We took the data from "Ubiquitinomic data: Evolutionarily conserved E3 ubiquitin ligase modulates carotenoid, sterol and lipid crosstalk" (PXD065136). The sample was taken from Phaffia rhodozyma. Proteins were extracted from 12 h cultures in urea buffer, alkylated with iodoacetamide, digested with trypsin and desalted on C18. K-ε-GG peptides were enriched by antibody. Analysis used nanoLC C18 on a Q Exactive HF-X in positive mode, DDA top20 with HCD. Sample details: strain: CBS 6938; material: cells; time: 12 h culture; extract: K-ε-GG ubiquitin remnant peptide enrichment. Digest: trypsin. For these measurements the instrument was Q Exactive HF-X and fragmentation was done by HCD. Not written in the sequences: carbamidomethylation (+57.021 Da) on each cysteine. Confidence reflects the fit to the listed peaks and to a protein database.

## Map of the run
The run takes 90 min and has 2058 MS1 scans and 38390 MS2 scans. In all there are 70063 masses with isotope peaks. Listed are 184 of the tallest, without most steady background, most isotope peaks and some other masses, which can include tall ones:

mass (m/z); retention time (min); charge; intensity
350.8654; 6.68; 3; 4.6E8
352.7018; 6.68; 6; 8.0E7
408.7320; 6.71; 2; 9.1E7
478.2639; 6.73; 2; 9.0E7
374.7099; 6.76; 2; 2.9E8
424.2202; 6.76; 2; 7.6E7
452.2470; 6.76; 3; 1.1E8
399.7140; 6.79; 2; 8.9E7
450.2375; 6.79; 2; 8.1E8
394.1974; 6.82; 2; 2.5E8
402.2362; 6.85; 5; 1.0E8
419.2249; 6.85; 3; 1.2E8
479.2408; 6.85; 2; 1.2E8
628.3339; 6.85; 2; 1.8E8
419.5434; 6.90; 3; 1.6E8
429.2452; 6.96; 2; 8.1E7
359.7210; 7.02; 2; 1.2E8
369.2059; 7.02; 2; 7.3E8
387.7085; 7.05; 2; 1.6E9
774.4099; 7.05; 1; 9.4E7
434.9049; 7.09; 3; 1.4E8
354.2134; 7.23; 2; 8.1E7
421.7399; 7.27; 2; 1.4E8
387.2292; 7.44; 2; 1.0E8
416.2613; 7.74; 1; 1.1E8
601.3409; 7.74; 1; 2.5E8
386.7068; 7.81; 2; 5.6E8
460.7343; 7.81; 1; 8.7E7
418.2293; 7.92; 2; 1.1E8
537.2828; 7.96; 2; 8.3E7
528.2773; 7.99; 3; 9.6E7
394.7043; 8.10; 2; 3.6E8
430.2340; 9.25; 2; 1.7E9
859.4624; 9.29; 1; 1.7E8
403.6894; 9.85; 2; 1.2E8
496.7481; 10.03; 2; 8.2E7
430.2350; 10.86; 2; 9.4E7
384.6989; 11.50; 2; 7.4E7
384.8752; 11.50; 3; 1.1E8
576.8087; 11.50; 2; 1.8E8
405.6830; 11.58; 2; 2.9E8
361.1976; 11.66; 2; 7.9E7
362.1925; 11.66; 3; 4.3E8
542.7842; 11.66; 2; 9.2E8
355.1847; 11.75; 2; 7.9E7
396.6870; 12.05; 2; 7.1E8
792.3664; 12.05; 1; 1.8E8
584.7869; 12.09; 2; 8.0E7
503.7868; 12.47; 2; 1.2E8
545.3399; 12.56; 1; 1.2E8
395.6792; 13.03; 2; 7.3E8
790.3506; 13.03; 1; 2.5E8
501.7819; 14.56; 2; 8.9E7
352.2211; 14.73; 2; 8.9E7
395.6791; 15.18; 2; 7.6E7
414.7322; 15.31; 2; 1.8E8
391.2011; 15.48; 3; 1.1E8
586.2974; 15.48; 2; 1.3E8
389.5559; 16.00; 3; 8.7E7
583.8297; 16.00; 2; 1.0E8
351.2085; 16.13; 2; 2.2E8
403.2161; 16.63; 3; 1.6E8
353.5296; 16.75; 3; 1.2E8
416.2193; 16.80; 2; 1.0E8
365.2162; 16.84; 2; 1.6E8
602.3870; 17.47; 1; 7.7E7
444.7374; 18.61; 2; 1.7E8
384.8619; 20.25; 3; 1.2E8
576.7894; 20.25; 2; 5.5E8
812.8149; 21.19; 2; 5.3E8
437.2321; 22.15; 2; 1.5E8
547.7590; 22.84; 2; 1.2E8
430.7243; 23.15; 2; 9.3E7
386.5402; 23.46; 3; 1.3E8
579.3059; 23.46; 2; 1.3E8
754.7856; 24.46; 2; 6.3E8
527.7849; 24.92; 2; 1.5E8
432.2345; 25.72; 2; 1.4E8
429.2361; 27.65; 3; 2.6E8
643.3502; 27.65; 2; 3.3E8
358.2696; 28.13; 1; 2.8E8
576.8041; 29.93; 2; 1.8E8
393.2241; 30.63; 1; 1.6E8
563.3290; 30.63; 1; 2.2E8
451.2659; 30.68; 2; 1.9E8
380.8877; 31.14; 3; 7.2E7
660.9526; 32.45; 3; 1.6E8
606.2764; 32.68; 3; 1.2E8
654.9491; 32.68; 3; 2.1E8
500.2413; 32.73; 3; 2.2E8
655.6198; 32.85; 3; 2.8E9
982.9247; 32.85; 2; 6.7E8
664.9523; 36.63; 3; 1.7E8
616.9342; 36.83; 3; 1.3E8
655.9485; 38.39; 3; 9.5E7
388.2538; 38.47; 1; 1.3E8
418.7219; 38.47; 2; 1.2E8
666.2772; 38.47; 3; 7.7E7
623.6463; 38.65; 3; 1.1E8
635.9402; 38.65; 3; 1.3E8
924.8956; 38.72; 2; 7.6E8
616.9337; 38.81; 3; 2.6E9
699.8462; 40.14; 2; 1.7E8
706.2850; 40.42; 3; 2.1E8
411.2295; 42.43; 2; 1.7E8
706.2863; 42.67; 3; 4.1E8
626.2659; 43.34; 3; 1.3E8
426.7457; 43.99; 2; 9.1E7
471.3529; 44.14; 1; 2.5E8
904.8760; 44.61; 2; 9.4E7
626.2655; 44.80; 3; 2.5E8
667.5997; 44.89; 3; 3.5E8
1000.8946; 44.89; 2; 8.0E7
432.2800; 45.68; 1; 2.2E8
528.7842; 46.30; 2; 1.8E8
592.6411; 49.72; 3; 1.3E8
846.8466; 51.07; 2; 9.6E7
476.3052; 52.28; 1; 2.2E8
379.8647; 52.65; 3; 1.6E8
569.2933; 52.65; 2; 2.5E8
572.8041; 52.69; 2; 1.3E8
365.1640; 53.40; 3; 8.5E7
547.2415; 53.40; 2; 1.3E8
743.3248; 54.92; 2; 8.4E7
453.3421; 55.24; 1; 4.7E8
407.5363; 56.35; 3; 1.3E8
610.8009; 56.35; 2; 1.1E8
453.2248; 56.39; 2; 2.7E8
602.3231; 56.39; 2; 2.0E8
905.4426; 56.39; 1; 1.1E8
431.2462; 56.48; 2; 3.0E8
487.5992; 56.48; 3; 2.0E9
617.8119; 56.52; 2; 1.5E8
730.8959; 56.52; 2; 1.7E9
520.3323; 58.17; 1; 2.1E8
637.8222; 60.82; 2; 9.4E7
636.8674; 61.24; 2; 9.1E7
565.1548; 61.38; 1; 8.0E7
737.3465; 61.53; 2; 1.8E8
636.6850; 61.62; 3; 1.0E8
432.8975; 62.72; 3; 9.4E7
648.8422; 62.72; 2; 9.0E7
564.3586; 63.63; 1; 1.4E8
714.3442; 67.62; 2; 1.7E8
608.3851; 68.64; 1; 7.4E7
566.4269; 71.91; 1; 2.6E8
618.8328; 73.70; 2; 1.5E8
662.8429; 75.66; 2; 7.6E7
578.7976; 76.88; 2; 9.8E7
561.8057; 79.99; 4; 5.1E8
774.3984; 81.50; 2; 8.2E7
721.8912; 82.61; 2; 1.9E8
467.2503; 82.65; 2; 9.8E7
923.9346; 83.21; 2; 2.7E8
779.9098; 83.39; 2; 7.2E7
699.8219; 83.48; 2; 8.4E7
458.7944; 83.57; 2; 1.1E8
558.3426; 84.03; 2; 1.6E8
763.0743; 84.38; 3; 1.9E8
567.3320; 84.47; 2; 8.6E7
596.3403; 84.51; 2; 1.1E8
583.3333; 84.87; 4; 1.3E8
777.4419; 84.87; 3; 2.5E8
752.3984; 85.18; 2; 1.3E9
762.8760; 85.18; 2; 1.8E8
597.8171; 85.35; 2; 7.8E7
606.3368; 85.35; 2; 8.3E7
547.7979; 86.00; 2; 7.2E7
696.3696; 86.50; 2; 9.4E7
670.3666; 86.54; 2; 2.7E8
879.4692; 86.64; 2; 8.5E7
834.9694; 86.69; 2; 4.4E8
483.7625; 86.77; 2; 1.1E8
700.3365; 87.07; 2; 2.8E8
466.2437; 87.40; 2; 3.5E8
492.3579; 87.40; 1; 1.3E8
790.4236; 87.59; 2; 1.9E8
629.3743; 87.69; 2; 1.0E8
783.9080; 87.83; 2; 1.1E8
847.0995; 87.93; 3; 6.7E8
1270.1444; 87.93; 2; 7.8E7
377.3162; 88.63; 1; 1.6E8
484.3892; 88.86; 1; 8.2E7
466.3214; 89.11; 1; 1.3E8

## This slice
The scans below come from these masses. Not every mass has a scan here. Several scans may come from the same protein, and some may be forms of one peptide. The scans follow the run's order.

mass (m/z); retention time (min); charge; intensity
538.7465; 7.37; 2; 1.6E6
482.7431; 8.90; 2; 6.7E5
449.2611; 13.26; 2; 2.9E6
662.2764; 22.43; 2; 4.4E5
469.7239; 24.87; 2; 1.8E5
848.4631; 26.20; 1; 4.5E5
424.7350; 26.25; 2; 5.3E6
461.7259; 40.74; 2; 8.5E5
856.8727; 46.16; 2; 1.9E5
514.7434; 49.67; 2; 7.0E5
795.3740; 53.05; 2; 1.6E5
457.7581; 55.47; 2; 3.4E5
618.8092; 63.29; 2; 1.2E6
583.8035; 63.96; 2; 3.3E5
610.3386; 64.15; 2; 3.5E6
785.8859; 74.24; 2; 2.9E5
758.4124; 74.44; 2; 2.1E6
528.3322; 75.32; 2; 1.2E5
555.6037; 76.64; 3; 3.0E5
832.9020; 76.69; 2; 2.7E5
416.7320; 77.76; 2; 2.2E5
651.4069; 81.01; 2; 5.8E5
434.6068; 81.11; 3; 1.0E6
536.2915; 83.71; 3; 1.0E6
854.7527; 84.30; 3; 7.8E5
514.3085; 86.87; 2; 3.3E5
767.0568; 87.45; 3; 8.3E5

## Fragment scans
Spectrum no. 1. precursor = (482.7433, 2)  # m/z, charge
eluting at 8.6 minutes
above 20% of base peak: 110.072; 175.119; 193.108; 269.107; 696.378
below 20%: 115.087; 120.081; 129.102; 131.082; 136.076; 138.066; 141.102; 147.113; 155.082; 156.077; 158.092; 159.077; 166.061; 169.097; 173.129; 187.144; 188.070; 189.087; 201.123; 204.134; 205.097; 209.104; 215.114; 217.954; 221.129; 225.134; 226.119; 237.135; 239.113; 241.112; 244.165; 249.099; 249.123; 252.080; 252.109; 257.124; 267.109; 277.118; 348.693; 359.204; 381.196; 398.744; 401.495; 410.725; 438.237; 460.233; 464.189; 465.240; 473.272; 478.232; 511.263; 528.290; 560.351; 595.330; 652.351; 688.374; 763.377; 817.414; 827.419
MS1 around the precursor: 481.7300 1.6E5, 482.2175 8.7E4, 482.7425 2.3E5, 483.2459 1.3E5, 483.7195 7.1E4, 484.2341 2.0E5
Assignments: 175.12 -> y1 +R, 359.20 -> y3 +SP, 688.37 -> y5 +SK[+114.0429], 817.41 -> y6 +E, 277.12 -> b2 +FE, 158.09 -> y1-NH3, 249.12 -> a2, 120.08 -> imm(F)
Best hit: FESK[+114.0429]SPR
Certainty: very low
Source protein: Coatomer subunit alpha (A0A0F7SNQ0, Phaffia rhodozyma), if the peptide is right

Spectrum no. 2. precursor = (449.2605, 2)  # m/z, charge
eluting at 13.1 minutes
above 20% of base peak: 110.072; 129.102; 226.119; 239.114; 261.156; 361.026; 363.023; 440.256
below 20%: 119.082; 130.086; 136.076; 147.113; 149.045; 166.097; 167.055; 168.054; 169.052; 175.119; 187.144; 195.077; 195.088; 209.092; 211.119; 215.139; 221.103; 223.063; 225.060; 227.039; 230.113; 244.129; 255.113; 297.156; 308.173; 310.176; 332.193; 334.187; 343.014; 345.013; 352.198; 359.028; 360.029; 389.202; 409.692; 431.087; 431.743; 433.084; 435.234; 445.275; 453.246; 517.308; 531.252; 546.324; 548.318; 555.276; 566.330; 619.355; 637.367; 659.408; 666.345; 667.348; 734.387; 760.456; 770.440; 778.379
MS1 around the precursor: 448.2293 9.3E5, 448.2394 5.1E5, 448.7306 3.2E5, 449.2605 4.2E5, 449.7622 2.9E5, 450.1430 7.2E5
Assignments: 147.11 -> y1 +K, 261.16 -> y2 +N, 332.19 -> y3 +A, 445.28 -> y4 +I, 546.32 -> y5 +T, 659.41 -> y6 +I, 760.46 -> y7 +T, 239.11 -> b2 +HT, 352.20 -> b3 +I, 453.25 -> b4 +T, 566.33 -> b5 +I, 637.37 -> b6 +A, 129.10 -> y1-H2O, 130.09 -> y1-NH3, 244.13 -> y2-NH3, 221.10 -> b2-H2O, 334.19 -> b3-H2O, 435.23 -> b4-H2O, 548.32 -> b5-H2O, 619.36 -> b6-H2O, 734.39 -> b7-NH3, 211.12 -> a2, 440.26 -> precursor-H2O(2+), 187.14 -> int. TI-CO, 215.14 -> int. TI, 110.07 -> imm(H)
Best hit: HTITIANK
Certainty: high
Source protein: Coatomer subunit alpha (A0A0F7SNQ0, Phaffia rhodozyma)

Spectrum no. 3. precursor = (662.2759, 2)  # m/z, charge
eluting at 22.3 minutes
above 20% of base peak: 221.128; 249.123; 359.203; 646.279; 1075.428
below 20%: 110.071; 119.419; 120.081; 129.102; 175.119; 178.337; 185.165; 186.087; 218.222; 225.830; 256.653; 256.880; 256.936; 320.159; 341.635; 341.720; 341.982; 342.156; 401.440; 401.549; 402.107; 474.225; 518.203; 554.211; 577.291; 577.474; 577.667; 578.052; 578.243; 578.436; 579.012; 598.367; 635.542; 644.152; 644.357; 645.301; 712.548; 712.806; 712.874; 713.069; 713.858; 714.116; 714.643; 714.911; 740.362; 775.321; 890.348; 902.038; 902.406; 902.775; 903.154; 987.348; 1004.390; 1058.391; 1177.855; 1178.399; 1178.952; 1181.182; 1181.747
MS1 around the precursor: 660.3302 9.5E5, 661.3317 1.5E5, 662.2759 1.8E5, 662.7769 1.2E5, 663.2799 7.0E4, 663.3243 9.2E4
Assignments: 175.12 -> y1 +R, 359.20 -> y3 +PS, 474.23 -> y4 +D, 646.28 -> y6 +GD, 775.32 -> y7 +E, 890.35 -> y8 +D, 1004.39 -> y9 +N, 1075.43 -> y10 +A, 249.12 -> b2 +TF, 320.16 -> b3 +A, 1058.39 -> y10-NH3, 221.13 -> a2, 186.09 -> int. AN, 120.08 -> imm(F)
Best hit: TFANDEGDDPSR
Certainty: high
Source protein: Transcription initiation factor IIB (A0A0F7SFW0, Phaffia rhodozyma)

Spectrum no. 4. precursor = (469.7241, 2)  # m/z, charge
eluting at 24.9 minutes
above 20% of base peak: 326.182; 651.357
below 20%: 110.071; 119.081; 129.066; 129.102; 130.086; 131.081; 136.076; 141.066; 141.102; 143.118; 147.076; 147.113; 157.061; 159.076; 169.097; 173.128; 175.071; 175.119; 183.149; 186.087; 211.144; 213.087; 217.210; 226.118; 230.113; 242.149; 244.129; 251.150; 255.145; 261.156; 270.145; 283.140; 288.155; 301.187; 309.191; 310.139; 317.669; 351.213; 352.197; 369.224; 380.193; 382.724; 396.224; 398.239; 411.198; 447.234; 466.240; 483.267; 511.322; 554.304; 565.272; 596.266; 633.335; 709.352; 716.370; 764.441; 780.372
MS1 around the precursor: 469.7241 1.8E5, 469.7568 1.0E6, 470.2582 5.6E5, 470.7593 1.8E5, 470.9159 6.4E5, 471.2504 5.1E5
Assignments: 147.11 -> y1 +K, 261.16 -> y2 +N, 447.23 -> y3 +W, 633.34 -> y5 +SV, 780.37 -> y6 +M[+15.9949], 159.08 -> b2 +SA, 129.10 -> y1-H2O, 130.09 -> y1-NH3, 244.13 -> y2-NH3, 716.37 -> y6-CH4SO, 141.07 -> b2-H2O, 131.08 -> a2
Best hit: SAM[+15.9949]SVWNK
Certainty: fairly high
Source protein: Coatomer subunit alpha (A0A0F7SNQ0, Phaffia rhodozyma)
Probable co-eluting peptide: SSLPANPPR (2+, m/z 469.76): 175.07 -> b2, 175.12 -> y1, 288.16 -> b3, 369.22 -> y3, 483.27 -> y4, 554.30 -> y5, 651.36 -> y6, 764.44 -> y7

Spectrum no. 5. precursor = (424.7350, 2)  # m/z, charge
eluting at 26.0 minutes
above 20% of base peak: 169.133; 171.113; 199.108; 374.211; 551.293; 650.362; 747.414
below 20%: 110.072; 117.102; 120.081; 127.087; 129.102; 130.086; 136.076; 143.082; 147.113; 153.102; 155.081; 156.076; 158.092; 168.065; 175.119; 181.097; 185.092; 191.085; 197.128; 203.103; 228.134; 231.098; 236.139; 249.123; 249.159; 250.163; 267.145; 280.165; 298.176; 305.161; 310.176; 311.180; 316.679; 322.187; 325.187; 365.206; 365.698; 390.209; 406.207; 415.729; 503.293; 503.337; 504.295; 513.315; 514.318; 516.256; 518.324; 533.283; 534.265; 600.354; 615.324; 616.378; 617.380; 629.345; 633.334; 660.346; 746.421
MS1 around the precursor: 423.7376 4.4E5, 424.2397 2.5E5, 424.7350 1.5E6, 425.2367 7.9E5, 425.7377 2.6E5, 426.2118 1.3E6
Assignments: 175.12 -> y1 +R, 322.19 -> y2 +F, 551.29 -> y4 +QT, 650.36 -> y5 +V, 747.41 -> y6 +P, 374.21 -> y6(2+), 199.11 -> b2 +TP, 298.18 -> b3 +V, 158.09 -> y1-NH3, 305.16 -> y2-NH3, 406.21 -> y3-NH3, 533.28 -> y4-H2O, 534.27 -> y4-NH3, 267.15 -> y4-H2O(2+), 633.33 -> y5-NH3, 316.68 -> y5-H2O(2+), 365.21 -> y6-H2O(2+), 365.70 -> y6-NH3(2+), 181.10 -> b2-H2O, 280.17 -> b3-H2O, 171.11 -> a2, 415.73 -> precursor-H2O(2+), 169.13 -> int. PV-CO, 197.13 -> int. PV, 228.13 -> int. VQ, 249.12 -> int. TF, 325.19 -> int. PVQ, 120.08 -> imm(F)
Best hit: TPVQTFR
Certainty: high
Source protein: Coatomer subunit alpha (A0A0F7SNQ0, Phaffia rhodozyma)

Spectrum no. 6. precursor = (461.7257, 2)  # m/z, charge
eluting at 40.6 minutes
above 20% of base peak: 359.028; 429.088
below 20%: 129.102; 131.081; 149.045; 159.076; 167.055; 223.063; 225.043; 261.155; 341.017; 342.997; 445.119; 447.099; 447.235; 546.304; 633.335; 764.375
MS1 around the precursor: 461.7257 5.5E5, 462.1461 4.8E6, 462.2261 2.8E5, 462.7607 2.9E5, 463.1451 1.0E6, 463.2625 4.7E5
Compared with scan 4, the neutral mass is about 16.00 Da lighter. The peaks in common include that scan's b2, y2, y3 and y5. Moved by the same mass: scan 4's y6 to 764.38.
Assignments: 261.16 -> y2 +NK, 447.24 -> y3 +W, 546.30 -> y4 +V, 633.34 -> y5 +S, 764.38 -> y6 +M, 159.08 -> b2 +SA, 129.10 -> y1-H2O, 131.08 -> a2
Best hit: SAMSVWNK
Certainty: fairly high
Source protein: Coatomer subunit alpha (A0A0F7SNQ0, Phaffia rhodozyma)

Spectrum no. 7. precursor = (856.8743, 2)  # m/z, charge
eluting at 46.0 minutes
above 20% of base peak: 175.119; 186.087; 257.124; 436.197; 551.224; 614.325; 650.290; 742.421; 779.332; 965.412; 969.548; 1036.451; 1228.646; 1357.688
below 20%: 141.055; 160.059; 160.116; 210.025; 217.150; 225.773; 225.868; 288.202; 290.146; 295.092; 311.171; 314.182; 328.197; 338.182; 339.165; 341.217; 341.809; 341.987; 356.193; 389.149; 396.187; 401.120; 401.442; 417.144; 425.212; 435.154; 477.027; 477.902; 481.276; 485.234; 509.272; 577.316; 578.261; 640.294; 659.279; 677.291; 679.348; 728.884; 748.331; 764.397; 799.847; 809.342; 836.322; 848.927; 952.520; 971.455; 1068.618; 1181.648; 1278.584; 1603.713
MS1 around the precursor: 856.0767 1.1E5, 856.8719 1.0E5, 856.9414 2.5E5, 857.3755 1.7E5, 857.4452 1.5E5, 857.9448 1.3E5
Assignments: 175.12 -> y1 +R, 436.20 -> y3 +TC, 551.22 -> y4 +D, 650.29 -> y5 +V, 779.33 -> y6 +E, 965.41 -> y7 +W, 1036.45 -> y8 +A, 1278.58 -> y9 +K[+114.0429], 435.15 -> b4, 677.29 -> b5 +K[+114.0429], 748.33 -> b6 +A, 417.14 -> b4-H2O, 659.28 -> b5-H2O
Best hit: MSDTK[+114.0429]AWEVDTCR
Certainty: high
Source protein: Coatomer subunit alpha (A0A0F7SNQ0, Phaffia rhodozyma)

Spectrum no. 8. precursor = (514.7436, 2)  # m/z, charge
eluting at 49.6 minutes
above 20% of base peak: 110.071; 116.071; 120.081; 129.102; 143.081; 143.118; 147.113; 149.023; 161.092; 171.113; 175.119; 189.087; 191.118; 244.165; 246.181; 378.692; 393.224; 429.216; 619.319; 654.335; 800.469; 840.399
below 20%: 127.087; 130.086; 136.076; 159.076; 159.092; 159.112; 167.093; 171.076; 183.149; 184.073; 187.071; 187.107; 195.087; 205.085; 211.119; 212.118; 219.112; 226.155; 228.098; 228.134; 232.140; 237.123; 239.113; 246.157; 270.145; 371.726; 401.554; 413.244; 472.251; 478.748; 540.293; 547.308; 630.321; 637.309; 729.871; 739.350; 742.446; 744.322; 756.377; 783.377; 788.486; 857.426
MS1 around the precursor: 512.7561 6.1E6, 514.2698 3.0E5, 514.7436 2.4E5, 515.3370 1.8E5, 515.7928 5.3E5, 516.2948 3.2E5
Assignments: 175.12 -> y1 +R, 246.16 -> y2 +A, 393.22 -> y3 +F, 540.29 -> y4 +F, 654.34 -> y5 +N, 783.38 -> y6 +E, 840.40 -> y7 +G, 189.09 -> b2 +ST, 637.31 -> y5-NH3, 171.08 -> b2-H2O, 228.10 -> b3-H2O, 161.09 -> a2, 120.08 -> imm(F)
Best hit: STGENFFAR
Certainty: high
Source protein: Coatomer subunit alpha (A0A0F7SNQ0, Phaffia rhodozyma)

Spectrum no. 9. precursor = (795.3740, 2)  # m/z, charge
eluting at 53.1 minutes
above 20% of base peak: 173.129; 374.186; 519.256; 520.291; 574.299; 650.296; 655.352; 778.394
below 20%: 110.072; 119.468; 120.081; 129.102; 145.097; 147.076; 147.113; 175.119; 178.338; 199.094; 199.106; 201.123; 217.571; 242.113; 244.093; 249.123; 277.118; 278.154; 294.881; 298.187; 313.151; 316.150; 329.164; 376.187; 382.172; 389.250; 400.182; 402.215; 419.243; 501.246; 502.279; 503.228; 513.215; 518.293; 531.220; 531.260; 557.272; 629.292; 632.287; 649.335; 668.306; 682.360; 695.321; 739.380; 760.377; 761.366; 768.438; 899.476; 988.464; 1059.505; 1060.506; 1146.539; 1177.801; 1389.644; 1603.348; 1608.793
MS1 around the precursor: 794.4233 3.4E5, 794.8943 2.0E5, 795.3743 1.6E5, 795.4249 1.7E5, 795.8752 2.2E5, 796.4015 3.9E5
Assignments: 175.12 -> y1 +R, 389.25 -> y3 +TI, 518.29 -> y4 +E, 655.35 -> y5 +H, 768.44 -> y6 +I, 899.48 -> y7 +M, 1059.51 -> y8 +C, 1146.54 -> y9 +S, 695.32 -> y11(2+) +DQ, 201.12 -> b2 +SL, 316.15 -> b3 +D, 629.29 -> y10-NH3(2+), 173.13 -> a2, 110.07 -> imm(H), 1060.51 -> y8 M+1
Best hit: SLDQSCMIHETIR
Certainty: high
Source protein: Coatomer subunit alpha (A0A0F7SNQ0, Phaffia rhodozyma)

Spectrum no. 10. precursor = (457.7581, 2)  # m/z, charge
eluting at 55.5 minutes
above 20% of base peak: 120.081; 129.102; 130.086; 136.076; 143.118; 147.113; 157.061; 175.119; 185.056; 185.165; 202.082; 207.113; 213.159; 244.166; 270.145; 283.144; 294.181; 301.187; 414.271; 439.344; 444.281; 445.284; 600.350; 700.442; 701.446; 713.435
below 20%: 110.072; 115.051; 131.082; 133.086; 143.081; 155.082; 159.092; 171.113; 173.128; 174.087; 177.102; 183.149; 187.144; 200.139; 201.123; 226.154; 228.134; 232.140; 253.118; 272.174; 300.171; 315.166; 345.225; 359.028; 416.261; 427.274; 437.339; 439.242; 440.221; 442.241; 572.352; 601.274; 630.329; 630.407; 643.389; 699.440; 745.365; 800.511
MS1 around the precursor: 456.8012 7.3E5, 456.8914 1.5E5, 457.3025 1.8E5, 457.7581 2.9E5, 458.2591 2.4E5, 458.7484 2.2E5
Assignments: 147.11 -> y1 +K, 244.17 -> y2 +P, 301.19 -> y3 +G, 414.27 -> y4 +I, 600.35 -> y5 +W, 713.44 -> y6 +I, 202.08 -> b2 +SN, 315.17 -> b3 +I, 129.10 -> y1-H2O, 130.09 -> y1-NH3, 226.15 -> y2-H2O, 185.06 -> b2-NH3, 174.09 -> a2, 159.09 -> imm(W)
Best hit: SNIWIGPK
Certainty: high
Source protein: Uncharacterized conserved protein, contains JmjC domain (A0A0F7SFV1, Phaffia rhodozyma)

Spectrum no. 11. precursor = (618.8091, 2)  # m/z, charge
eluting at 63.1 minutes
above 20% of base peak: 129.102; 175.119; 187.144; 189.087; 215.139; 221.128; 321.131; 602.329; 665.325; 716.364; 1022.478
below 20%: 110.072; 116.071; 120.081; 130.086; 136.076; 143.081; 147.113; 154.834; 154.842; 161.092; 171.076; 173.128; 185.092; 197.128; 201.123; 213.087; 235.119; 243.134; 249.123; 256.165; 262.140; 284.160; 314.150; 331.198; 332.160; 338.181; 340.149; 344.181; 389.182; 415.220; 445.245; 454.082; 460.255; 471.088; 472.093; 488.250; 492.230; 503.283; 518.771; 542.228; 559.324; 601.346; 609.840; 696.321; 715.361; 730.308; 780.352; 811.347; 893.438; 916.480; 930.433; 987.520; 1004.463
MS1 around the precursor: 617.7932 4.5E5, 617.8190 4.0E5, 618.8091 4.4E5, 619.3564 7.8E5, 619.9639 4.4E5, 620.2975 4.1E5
Assignments: 175.12 -> y1 +R, 338.18 -> y2 +Y, 665.33 -> y5 +PTE, 780.35 -> y6 +D, 893.44 -> y7 +I, 1022.48 -> y8 +E, 215.14 -> b2 +TI, 344.18 -> b3 +E, 1004.46 -> y8-H2O, 197.13 -> b2-H2O, 187.14 -> a2, 185.09 -> int. DP-CO, 213.09 -> int. DP, 243.13 -> int. IE, 136.08 -> imm(Y)
Best hit: TIEIDPTEYR
Certainty: high
Source protein: Coatomer subunit alpha (A0A0F7SNQ0, Phaffia rhodozyma)

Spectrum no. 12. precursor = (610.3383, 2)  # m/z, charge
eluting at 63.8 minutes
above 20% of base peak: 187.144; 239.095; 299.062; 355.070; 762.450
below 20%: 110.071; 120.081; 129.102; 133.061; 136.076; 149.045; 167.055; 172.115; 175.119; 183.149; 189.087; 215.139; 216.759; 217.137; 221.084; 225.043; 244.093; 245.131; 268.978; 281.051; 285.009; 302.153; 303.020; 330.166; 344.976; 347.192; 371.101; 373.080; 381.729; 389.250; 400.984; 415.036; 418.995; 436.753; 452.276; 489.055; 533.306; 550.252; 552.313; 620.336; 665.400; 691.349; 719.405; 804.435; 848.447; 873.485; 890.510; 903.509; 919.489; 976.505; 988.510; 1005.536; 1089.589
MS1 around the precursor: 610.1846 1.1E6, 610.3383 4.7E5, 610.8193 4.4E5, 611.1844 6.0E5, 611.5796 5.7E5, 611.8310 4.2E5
Assignments: 175.12 -> y1 +R, 389.25 -> y3 +LT, 552.31 -> y4 +Y, 665.40 -> y5 +I, 762.45 -> y6 +P, 381.73 -> y6(2+), 890.51 -> y7 +Q, 1005.54 -> y8 +D, 215.14 -> b2 +TL, 330.17 -> b3 +D, 873.49 -> y7-NH3, 436.75 -> y7-H2O(2+), 988.51 -> y8-NH3, 187.14 -> a2, 136.08 -> imm(Y)
Best hit: TLDQPIYLTR
Certainty: high
Source protein: Coatomer subunit alpha (A0A0F7SNQ0, Phaffia rhodozyma)
Probable co-eluting peptide: MIGAEVSSALSR (2+, m/z 610.82): 245.13 -> b2, 302.15 -> b3, 533.31 -> y5, 620.34 -> y6, 719.41 -> y7, 848.45 -> y8, 919.49 -> y9, 976.51 -> y10, 1089.59 -> y11

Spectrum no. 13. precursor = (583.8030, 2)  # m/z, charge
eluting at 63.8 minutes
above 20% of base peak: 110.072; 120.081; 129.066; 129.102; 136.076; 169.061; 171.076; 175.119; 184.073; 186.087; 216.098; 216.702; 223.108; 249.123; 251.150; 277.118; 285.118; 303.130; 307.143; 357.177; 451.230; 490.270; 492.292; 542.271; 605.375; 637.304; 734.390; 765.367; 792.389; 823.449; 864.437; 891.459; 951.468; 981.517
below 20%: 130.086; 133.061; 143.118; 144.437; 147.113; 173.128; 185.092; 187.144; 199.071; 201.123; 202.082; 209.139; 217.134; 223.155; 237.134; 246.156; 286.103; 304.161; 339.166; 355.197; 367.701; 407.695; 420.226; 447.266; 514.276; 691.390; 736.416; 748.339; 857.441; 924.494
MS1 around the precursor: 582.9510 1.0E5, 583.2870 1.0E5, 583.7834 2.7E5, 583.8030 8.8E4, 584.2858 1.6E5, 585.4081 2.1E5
Assignments: 175.12 -> y1 +R, 246.16 -> y2 +A, 492.29 -> y4 +FV, 605.38 -> y5 +L, 736.42 -> y6 +M, 823.45 -> y7 +S, 924.49 -> y8 +T, 981.52 -> y9 +G, 186.09 -> b2 +GQ, 169.06 -> b2-NH3, 120.08 -> imm(F)
Best hit: GQGTSMLFVAR
Certainty: high
Source protein: Coatomer subunit alpha (A0A0F7SNQ0, Phaffia rhodozyma)

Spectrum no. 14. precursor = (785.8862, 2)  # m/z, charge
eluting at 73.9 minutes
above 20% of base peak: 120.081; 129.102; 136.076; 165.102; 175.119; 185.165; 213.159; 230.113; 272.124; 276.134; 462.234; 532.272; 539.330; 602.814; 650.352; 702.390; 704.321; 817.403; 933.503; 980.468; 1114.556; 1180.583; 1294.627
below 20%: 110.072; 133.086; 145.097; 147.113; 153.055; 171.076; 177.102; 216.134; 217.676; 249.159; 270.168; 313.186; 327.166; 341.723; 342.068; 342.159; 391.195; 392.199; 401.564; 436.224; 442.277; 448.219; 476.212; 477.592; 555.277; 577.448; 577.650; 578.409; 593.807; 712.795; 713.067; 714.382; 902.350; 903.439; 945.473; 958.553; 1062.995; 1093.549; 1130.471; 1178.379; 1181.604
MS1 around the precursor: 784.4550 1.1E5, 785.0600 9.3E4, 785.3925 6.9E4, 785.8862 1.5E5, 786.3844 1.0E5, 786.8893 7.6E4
Assignments: 175.12 -> y1 +R, 532.27 -> y4 +VEE, 704.32 -> y6 +GD, 817.40 -> y7 +L, 980.47 -> y8 +Y, 1093.55 -> y9 +L, 1180.58 -> y10 +S, 1294.63 -> y11 +N, 276.13 -> b2 +FQ, 272.12 -> int. GDV, 120.08 -> imm(F), 136.08 -> imm(Y)
Best hit: FQNSLYLGDVEER at M+1
Certainty: high
Source protein: Coatomer subunit alpha (A0A0F7SNQ0, Phaffia rhodozyma)

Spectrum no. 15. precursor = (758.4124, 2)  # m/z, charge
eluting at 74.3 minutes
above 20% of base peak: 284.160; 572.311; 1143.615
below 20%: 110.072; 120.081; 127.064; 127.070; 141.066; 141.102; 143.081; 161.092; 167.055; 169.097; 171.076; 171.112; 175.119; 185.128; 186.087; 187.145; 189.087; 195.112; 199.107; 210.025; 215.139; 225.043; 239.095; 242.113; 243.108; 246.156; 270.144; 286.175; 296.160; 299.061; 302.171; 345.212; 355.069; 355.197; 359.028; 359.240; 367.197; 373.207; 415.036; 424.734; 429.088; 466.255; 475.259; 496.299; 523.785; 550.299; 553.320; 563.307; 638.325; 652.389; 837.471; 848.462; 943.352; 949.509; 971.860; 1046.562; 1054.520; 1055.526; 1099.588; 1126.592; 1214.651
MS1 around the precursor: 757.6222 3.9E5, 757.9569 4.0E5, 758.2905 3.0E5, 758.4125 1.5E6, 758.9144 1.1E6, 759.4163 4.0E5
Assignments: 175.12 -> y1 +R, 638.33 -> y5, 848.46 -> y7 +PI, 424.73 -> y7(2+), 949.51 -> y8 +T, 475.26 -> y8(2+), 1046.56 -> y9 +P, 523.79 -> y9(2+), 1143.62 -> y10 +P, 572.31 -> y10(2+), 1214.65 -> y11 +A, 189.09 -> b2 +ST, 302.17 -> b3 +L, 373.21 -> b4 +A, 466.26 -> y8-H2O(2+), 1126.59 -> y10-NH3, 563.31 -> y10-H2O(2+), 171.08 -> b2-H2O, 284.16 -> b3-H2O, 355.20 -> b4-H2O, 161.09 -> a2, 345.21 -> a4, 141.10 -> int. AP-CO, 169.10 -> int. AP, 171.11 -> int. PT-CO, 185.13 -> int. LA, 187.15 -> int. TL-CO, 195.11 -> int. PP, 199.11 -> int. PT, 215.14 -> int. TL, 286.18 -> int. TLA, 296.16 -> int. PPT, 367.20 -> int. APPT, 120.08 -> imm(F)
Best hit: STLAPPTPITQSFR
Certainty: high
Source protein: Coatomer subunit alpha (A0A0F7SNQ0, Phaffia rhodozyma)

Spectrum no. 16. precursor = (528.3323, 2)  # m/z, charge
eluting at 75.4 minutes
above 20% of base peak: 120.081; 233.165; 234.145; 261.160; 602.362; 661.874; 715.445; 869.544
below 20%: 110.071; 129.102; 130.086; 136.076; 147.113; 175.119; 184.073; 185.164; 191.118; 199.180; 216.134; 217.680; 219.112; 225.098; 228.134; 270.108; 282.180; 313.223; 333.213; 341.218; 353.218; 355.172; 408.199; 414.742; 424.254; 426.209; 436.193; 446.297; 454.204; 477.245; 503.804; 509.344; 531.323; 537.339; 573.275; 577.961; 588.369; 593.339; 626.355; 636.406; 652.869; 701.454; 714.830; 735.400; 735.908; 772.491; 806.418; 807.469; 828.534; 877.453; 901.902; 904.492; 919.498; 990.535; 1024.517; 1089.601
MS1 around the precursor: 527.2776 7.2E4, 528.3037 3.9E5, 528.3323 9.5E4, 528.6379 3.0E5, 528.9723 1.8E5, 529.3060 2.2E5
Assignments: 175.12 -> y1 +R, 531.32 -> y5, 602.36 -> y6 +A, 715.45 -> y7 +L, 828.53 -> y8 +I, 228.13 -> b3 +AGV, 341.22 -> b4 +I, 313.22 -> a4
Best hit: AGVILASVGLR
Certainty: fairly high
Source protein: FACT complex subunit (A0A0F7SS32, Phaffia rhodozyma)

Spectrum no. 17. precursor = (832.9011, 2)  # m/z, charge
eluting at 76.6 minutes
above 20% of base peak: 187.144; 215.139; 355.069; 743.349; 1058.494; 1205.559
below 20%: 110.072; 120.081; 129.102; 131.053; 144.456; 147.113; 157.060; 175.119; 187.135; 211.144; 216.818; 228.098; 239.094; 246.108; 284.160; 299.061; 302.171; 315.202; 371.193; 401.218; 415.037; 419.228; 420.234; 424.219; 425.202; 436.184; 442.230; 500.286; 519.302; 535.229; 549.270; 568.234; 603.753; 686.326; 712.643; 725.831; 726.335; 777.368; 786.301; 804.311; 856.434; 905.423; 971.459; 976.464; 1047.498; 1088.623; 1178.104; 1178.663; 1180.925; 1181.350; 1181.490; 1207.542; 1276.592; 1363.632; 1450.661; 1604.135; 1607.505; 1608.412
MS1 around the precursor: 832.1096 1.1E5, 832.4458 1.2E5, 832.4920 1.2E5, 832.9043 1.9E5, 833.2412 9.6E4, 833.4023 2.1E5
Assignments: 147.11 -> y1 +K, 436.18 -> y3 +CE, 549.27 -> y4 +L, 686.33 -> y5 +H, 743.35 -> y6 +G, 856.43 -> y7 +I, 971.46 -> y8 +D, 1058.49 -> y9 +S, 1205.56 -> y10 +F, 1276.59 -> y11 +A, 1363.63 -> y12 +S, 1450.66 -> y13 +S, 725.83 -> y13(2+), 215.14 -> b2 +TI, 302.17 -> b3 +S, 129.10 -> y1-H2O, 284.16 -> b3-H2O, 371.19 -> b4-H2O, 442.23 -> b5-H2O, 187.14 -> a2, 228.10 -> int. SSA-H2O, 246.11 -> int. SSA, 110.07 -> imm(H), 120.08 -> imm(F), 726.34 -> y13(2+) M+1
Best hit: TISSAFSDIGHLCEK
Certainty: high
Source protein: Transcription initiation factor IIB (A0A0F7SFW0, Phaffia rhodozyma)

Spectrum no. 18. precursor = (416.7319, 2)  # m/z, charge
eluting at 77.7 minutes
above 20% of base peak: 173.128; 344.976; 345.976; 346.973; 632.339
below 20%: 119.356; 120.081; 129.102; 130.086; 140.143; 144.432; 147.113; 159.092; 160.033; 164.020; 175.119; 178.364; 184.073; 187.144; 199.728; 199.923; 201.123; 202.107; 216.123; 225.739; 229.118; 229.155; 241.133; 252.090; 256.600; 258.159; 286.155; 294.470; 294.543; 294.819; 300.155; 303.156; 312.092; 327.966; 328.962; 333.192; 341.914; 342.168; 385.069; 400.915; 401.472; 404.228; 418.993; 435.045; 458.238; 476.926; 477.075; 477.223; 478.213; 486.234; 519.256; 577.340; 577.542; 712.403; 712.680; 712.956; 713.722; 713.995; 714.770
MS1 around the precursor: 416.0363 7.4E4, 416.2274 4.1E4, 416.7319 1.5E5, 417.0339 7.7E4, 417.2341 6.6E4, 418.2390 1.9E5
Assignments: 147.11 -> y1 +K, 333.19 -> y2 +W, 404.23 -> y3 +A, 519.26 -> y4 +D, 632.34 -> y5 +L, 201.12 -> b2 +SL, 129.10 -> y1-H2O, 130.09 -> y1-NH3, 173.13 -> a2, 229.12 -> int. LD, 300.16 -> int. LDA, 486.23 -> int. LDAW, 159.09 -> imm(W)
Best hit: SLLDAWK
Certainty: high
Source protein: FACT complex subunit (A0A0F7SS32, Phaffia rhodozyma)

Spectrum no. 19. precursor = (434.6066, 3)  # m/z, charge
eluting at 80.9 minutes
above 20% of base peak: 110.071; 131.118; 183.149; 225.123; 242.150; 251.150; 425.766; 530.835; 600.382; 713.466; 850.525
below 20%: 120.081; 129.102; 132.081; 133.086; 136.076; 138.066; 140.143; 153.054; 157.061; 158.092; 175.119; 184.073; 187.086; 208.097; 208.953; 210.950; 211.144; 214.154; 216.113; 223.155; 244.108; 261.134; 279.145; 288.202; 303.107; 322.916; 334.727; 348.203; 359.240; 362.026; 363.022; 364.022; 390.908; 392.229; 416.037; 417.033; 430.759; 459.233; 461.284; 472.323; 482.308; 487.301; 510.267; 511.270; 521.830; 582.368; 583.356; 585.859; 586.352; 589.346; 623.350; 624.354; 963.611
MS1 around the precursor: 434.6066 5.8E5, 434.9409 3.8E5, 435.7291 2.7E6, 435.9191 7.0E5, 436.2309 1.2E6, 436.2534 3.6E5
Assignments: 175.12 -> y1 +R, 288.20 -> y2 +L, 359.24 -> y3 +A, 472.32 -> y4 +L, 600.38 -> y5 +Q, 713.47 -> y6 +L, 850.53 -> y7 +H, 425.77 -> y7(2+), 963.61 -> y8 +I, 482.31 -> y8(2+), 530.84 -> y9(2+) +P, 242.15 -> b2 +LQ, 589.35 -> b5 +PIH, 158.09 -> y1-NH3, 583.36 -> y5-NH3, 586.35 -> y10-NH3(2+), 225.12 -> b2-NH3, 214.15 -> a2, 183.15 -> int. PI-CO, 211.14 -> int. PI, 223.16 -> int. IH-CO, 251.15 -> int. IH, 348.20 -> int. PIH, 461.28 -> int. PIHL, 110.07 -> imm(H)
Best hit: LQPIHLQLALR
Certainty: high
Source protein: Coatomer subunit alpha (A0A0F7SNQ0, Phaffia rhodozyma)

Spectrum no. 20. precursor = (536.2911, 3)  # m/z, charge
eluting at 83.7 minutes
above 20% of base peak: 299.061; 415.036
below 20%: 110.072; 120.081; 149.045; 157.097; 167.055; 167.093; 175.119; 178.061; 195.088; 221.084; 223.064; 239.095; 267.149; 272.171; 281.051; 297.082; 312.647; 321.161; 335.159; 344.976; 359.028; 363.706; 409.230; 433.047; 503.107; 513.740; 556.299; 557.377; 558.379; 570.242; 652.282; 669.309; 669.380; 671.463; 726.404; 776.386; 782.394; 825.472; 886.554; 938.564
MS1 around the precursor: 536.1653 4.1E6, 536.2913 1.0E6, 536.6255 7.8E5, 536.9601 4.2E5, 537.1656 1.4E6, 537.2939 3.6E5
Assignments: 175.12 -> y1 +R, 272.17 -> y2 +P, 409.23 -> y3 +H, 556.30 -> y4 +F, 669.38 -> y5 +L, 726.40 -> y6 +G, 363.71 -> y6(2+), 825.47 -> y7 +V, 938.56 -> y8 +L, 195.09 -> b2 +GH, 570.24 -> b5 +FNN, 669.31 -> b6 +V, 335.16 -> b6(2+), 782.39 -> b7 +L, 652.28 -> b6-NH3, 167.09 -> a2, 110.07 -> imm(H), 120.08 -> imm(F)
Best hit: GHFNNVLVGLFHPR
Certainty: high
Source protein: Coatomer subunit alpha (A0A0F7SNQ0, Phaffia rhodozyma)

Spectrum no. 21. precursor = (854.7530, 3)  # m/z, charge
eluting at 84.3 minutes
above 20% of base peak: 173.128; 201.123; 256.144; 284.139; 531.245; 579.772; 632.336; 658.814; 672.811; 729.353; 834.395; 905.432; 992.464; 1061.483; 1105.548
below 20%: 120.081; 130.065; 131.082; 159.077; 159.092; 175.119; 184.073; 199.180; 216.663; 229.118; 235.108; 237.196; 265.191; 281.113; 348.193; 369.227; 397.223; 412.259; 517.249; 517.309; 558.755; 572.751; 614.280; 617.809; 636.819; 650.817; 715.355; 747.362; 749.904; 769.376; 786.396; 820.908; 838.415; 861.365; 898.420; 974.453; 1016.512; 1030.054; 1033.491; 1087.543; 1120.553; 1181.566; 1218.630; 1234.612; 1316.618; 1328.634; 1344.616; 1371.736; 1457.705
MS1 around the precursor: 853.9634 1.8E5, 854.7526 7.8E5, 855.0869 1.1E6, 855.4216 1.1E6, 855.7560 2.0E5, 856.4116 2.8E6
Assignments: 175.12 -> y1 +R, 517.31 -> y4 +QTI, 632.34 -> y5 +D, 747.36 -> y6 +D, 834.40 -> y7 +S, 905.43 -> y8 +A, 992.46 -> y9 +S, 1105.55 -> y10 +I, 1218.63 -> y11 +I, 1181.57 -> y19(2+), 201.12 -> b2 +TV, 348.19 -> b3 +F, 769.38 -> b6 +FHH, 898.42 -> b7 +E, 1061.48 -> b8 +Y, 531.25 -> b8(2+), 579.77 -> b9(2+) +P, 1344.62 -> b10 +W, 672.81 -> b10(2+), 1457.71 -> b11 +I, 729.35 -> b11(2+), 974.45 -> y9-H2O, 1087.54 -> y10-H2O, 173.13 -> a2, 1033.49 -> a8, 1316.62 -> a10, 131.08 -> int. SA-CO, 159.08 -> int. SA, 256.14 -> int. PW-CO, 284.14 -> int. PW, 397.22 -> int. PWI, 120.08 -> imm(F), 159.09 -> imm(W)
Best hit: TVFFHHEYPWIISASDDQTIR
Certainty: high
Source protein: Coatomer subunit alpha (A0A0F7SNQ0, Phaffia rhodozyma)

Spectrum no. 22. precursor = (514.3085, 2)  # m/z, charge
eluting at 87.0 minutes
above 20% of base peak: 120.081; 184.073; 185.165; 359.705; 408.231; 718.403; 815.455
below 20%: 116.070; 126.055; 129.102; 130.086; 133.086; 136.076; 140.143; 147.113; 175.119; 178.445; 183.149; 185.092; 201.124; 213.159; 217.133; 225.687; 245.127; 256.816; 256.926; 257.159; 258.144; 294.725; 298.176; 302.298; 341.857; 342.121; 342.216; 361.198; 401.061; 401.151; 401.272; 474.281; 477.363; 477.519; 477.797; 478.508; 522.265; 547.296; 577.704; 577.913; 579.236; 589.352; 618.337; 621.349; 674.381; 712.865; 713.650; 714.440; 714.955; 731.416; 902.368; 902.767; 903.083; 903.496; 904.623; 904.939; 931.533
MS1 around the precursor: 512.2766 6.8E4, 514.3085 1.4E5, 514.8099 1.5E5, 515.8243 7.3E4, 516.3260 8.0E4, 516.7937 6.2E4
Assignments: 175.12 -> y1 +R, 361.20 -> y2 +W, 474.28 -> y3 +I, 621.35 -> y4 +F, 718.40 -> y5 +P, 359.71 -> y5(2+), 815.46 -> y6 +P, 408.23 -> y6(2+), 213.16 -> b2 +LV, 185.17 -> a2, 217.13 -> int. PF-CO, 245.13 -> int. PF, 120.08 -> imm(F)
Best hit: LVPPFIWR
Certainty: high
Source protein: Copper transport protein (A0A0F7SRC4, Phaffia rhodozyma)

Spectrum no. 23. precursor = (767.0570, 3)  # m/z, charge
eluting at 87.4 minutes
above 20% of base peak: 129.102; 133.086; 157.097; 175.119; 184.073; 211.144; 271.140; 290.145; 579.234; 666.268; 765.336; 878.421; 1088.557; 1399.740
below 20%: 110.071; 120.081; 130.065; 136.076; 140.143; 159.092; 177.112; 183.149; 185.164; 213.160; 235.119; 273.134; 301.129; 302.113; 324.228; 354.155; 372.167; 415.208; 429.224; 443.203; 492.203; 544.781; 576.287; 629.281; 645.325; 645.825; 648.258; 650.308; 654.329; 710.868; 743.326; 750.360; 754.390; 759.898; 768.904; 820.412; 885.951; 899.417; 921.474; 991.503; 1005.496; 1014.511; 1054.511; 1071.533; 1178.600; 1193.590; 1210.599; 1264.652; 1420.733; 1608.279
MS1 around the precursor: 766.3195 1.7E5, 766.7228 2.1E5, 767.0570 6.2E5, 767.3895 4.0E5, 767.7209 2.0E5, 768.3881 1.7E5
Assignments: 175.12 -> y1 +R, 290.15 -> y2 +D, 492.20 -> y4 +SD, 579.23 -> y5 +S, 666.27 -> y6 +S, 765.34 -> y7 +V, 878.42 -> y8 +I, 991.50 -> y9 +L, 1088.56 -> y10 +P, 544.78 -> y10(2+), 1399.74 -> y13 +PTL, 768.90 -> y14(2+) +H, 885.95 -> y16(2+) +SF, 921.47 -> y17(2+) +A, 1014.51 -> y18(2+) +W, 1071.53 -> y19(2+) +N, 157.10 -> b2 +GV, 271.14 -> b3 +N, 899.42 -> b8, 1210.60 -> b11 +PTL, 654.33 -> b12(2+) +P, 1420.73 -> b13 +L, 710.87 -> b13(2+), 648.26 -> y6-H2O, 759.90 -> y14-H2O(2+), 645.33 -> b12-H2O(2+), 129.10 -> a2, 183.15 -> int. LP-CO, 185.16 -> int. IV-CO, 211.14 -> int. LP, 213.16 -> int. IV, 235.12 -> int. HP, 273.13 -> int. NW-CO, 301.13 -> int. NW, 324.23 -> int. LPL, 372.17 -> int. NWA, 443.20 -> int. ASFH, 110.07 -> imm(H), 120.08 -> imm(F), 159.09 -> imm(W), 645.83 -> b12-H2O(2+) M+1
Best hit: GVNWASFHPTLPLIVSSSDDR at M+1
Certainty: high
Source protein: Coatomer subunit alpha (A0A0F7SNQ0, Phaffia rhodozyma)

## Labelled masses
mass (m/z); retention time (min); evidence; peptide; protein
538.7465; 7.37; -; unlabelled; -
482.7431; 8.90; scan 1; FESK[+114.0429]SPR (only a guess); Coatomer subunit alpha (A0A0F7SNQ0), if the peptide is right
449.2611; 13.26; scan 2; HTITIANK; Coatomer subunit alpha (A0A0F7SNQ0)
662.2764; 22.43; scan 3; TFANDEGDDPSR; Transcription initiation factor IIB (A0A0F7SFW0)
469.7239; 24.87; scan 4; SAM[+15.9949]SVWNK; Coatomer subunit alpha (A0A0F7SNQ0)
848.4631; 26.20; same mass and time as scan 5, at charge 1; TPVQTFR; Coatomer subunit alpha (A0A0F7SNQ0)
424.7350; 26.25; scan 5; TPVQTFR; Coatomer subunit alpha (A0A0F7SNQ0)
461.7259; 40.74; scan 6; SAMSVWNK; Coatomer subunit alpha (A0A0F7SNQ0)
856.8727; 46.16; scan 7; MSDTK[+114.0429]AWEVDTCR; Coatomer subunit alpha (A0A0F7SNQ0)
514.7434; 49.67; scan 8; STGENFFAR; Coatomer subunit alpha (A0A0F7SNQ0)
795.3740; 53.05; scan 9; SLDQSCMIHETIR; Coatomer subunit alpha (A0A0F7SNQ0)
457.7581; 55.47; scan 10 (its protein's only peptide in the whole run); SNIWIGPK; Uncharacterized conserved protein, contains JmjC domain (A0A0F7SFV1) (rests on one peptide)
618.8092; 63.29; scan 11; TIEIDPTEYR; Coatomer subunit alpha (A0A0F7SNQ0)
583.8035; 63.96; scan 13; GQGTSMLFVAR; Coatomer subunit alpha (A0A0F7SNQ0)
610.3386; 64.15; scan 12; TLDQPIYLTR; Coatomer subunit alpha (A0A0F7SNQ0)
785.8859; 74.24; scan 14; FQNSLYLGDVEER at M+1; Coatomer subunit alpha (A0A0F7SNQ0)
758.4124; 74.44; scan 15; STLAPPTPITQSFR; Coatomer subunit alpha (A0A0F7SNQ0)
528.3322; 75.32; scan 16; AGVILASVGLR; FACT complex subunit (A0A0F7SS32)
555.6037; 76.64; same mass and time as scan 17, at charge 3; TISSAFSDIGHLCEK; Transcription initiation factor IIB (A0A0F7SFW0)
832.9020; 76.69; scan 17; TISSAFSDIGHLCEK; Transcription initiation factor IIB (A0A0F7SFW0)
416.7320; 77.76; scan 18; SLLDAWK; FACT complex subunit (A0A0F7SS32)
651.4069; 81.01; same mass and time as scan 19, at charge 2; LQPIHLQLALR; Coatomer subunit alpha (A0A0F7SNQ0)
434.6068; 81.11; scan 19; LQPIHLQLALR; Coatomer subunit alpha (A0A0F7SNQ0)
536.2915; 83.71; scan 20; GHFNNVLVGLFHPR; Coatomer subunit alpha (A0A0F7SNQ0)
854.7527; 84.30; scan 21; TVFFHHEYPWIISASDDQTIR; Coatomer subunit alpha (A0A0F7SNQ0)
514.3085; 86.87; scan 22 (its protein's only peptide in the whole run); LVPPFIWR; Copper transport protein (A0A0F7SRC4) (rests on one peptide)
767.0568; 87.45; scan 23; GVNWASFHPTLPLIVSSSDDR at M+1; Coatomer subunit alpha (A0A0F7SNQ0)

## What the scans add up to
- Scans 2, 4, 5, 6, 7, 8, 9, 11, 12, 13, 14, 15, 19, 20, 21 and 23: 15 peptides of Coatomer subunit alpha (A0A0F7SNQ0, Phaffia rhodozyma). These scans cover residues 100-120, 213-233, 240-266, 288-294, 417-427, 515-535, 569-578, 595-604, 739-751, 799-812, 819-827 and 1091-1109 of its 1216 residues. Scan 1 may belong here too.
- Scans 3 and 17: 2 peptides of Transcription initiation factor IIB (A0A0F7SFW0, Phaffia rhodozyma). These scans cover residues 76-87 and 132-146 of its 416 residues.
- Scans 16 and 18: 2 peptides of FACT complex subunit (A0A0F7SS32, Phaffia rhodozyma). These scans cover residues 17-23 and 282-292 of its 1036 residues.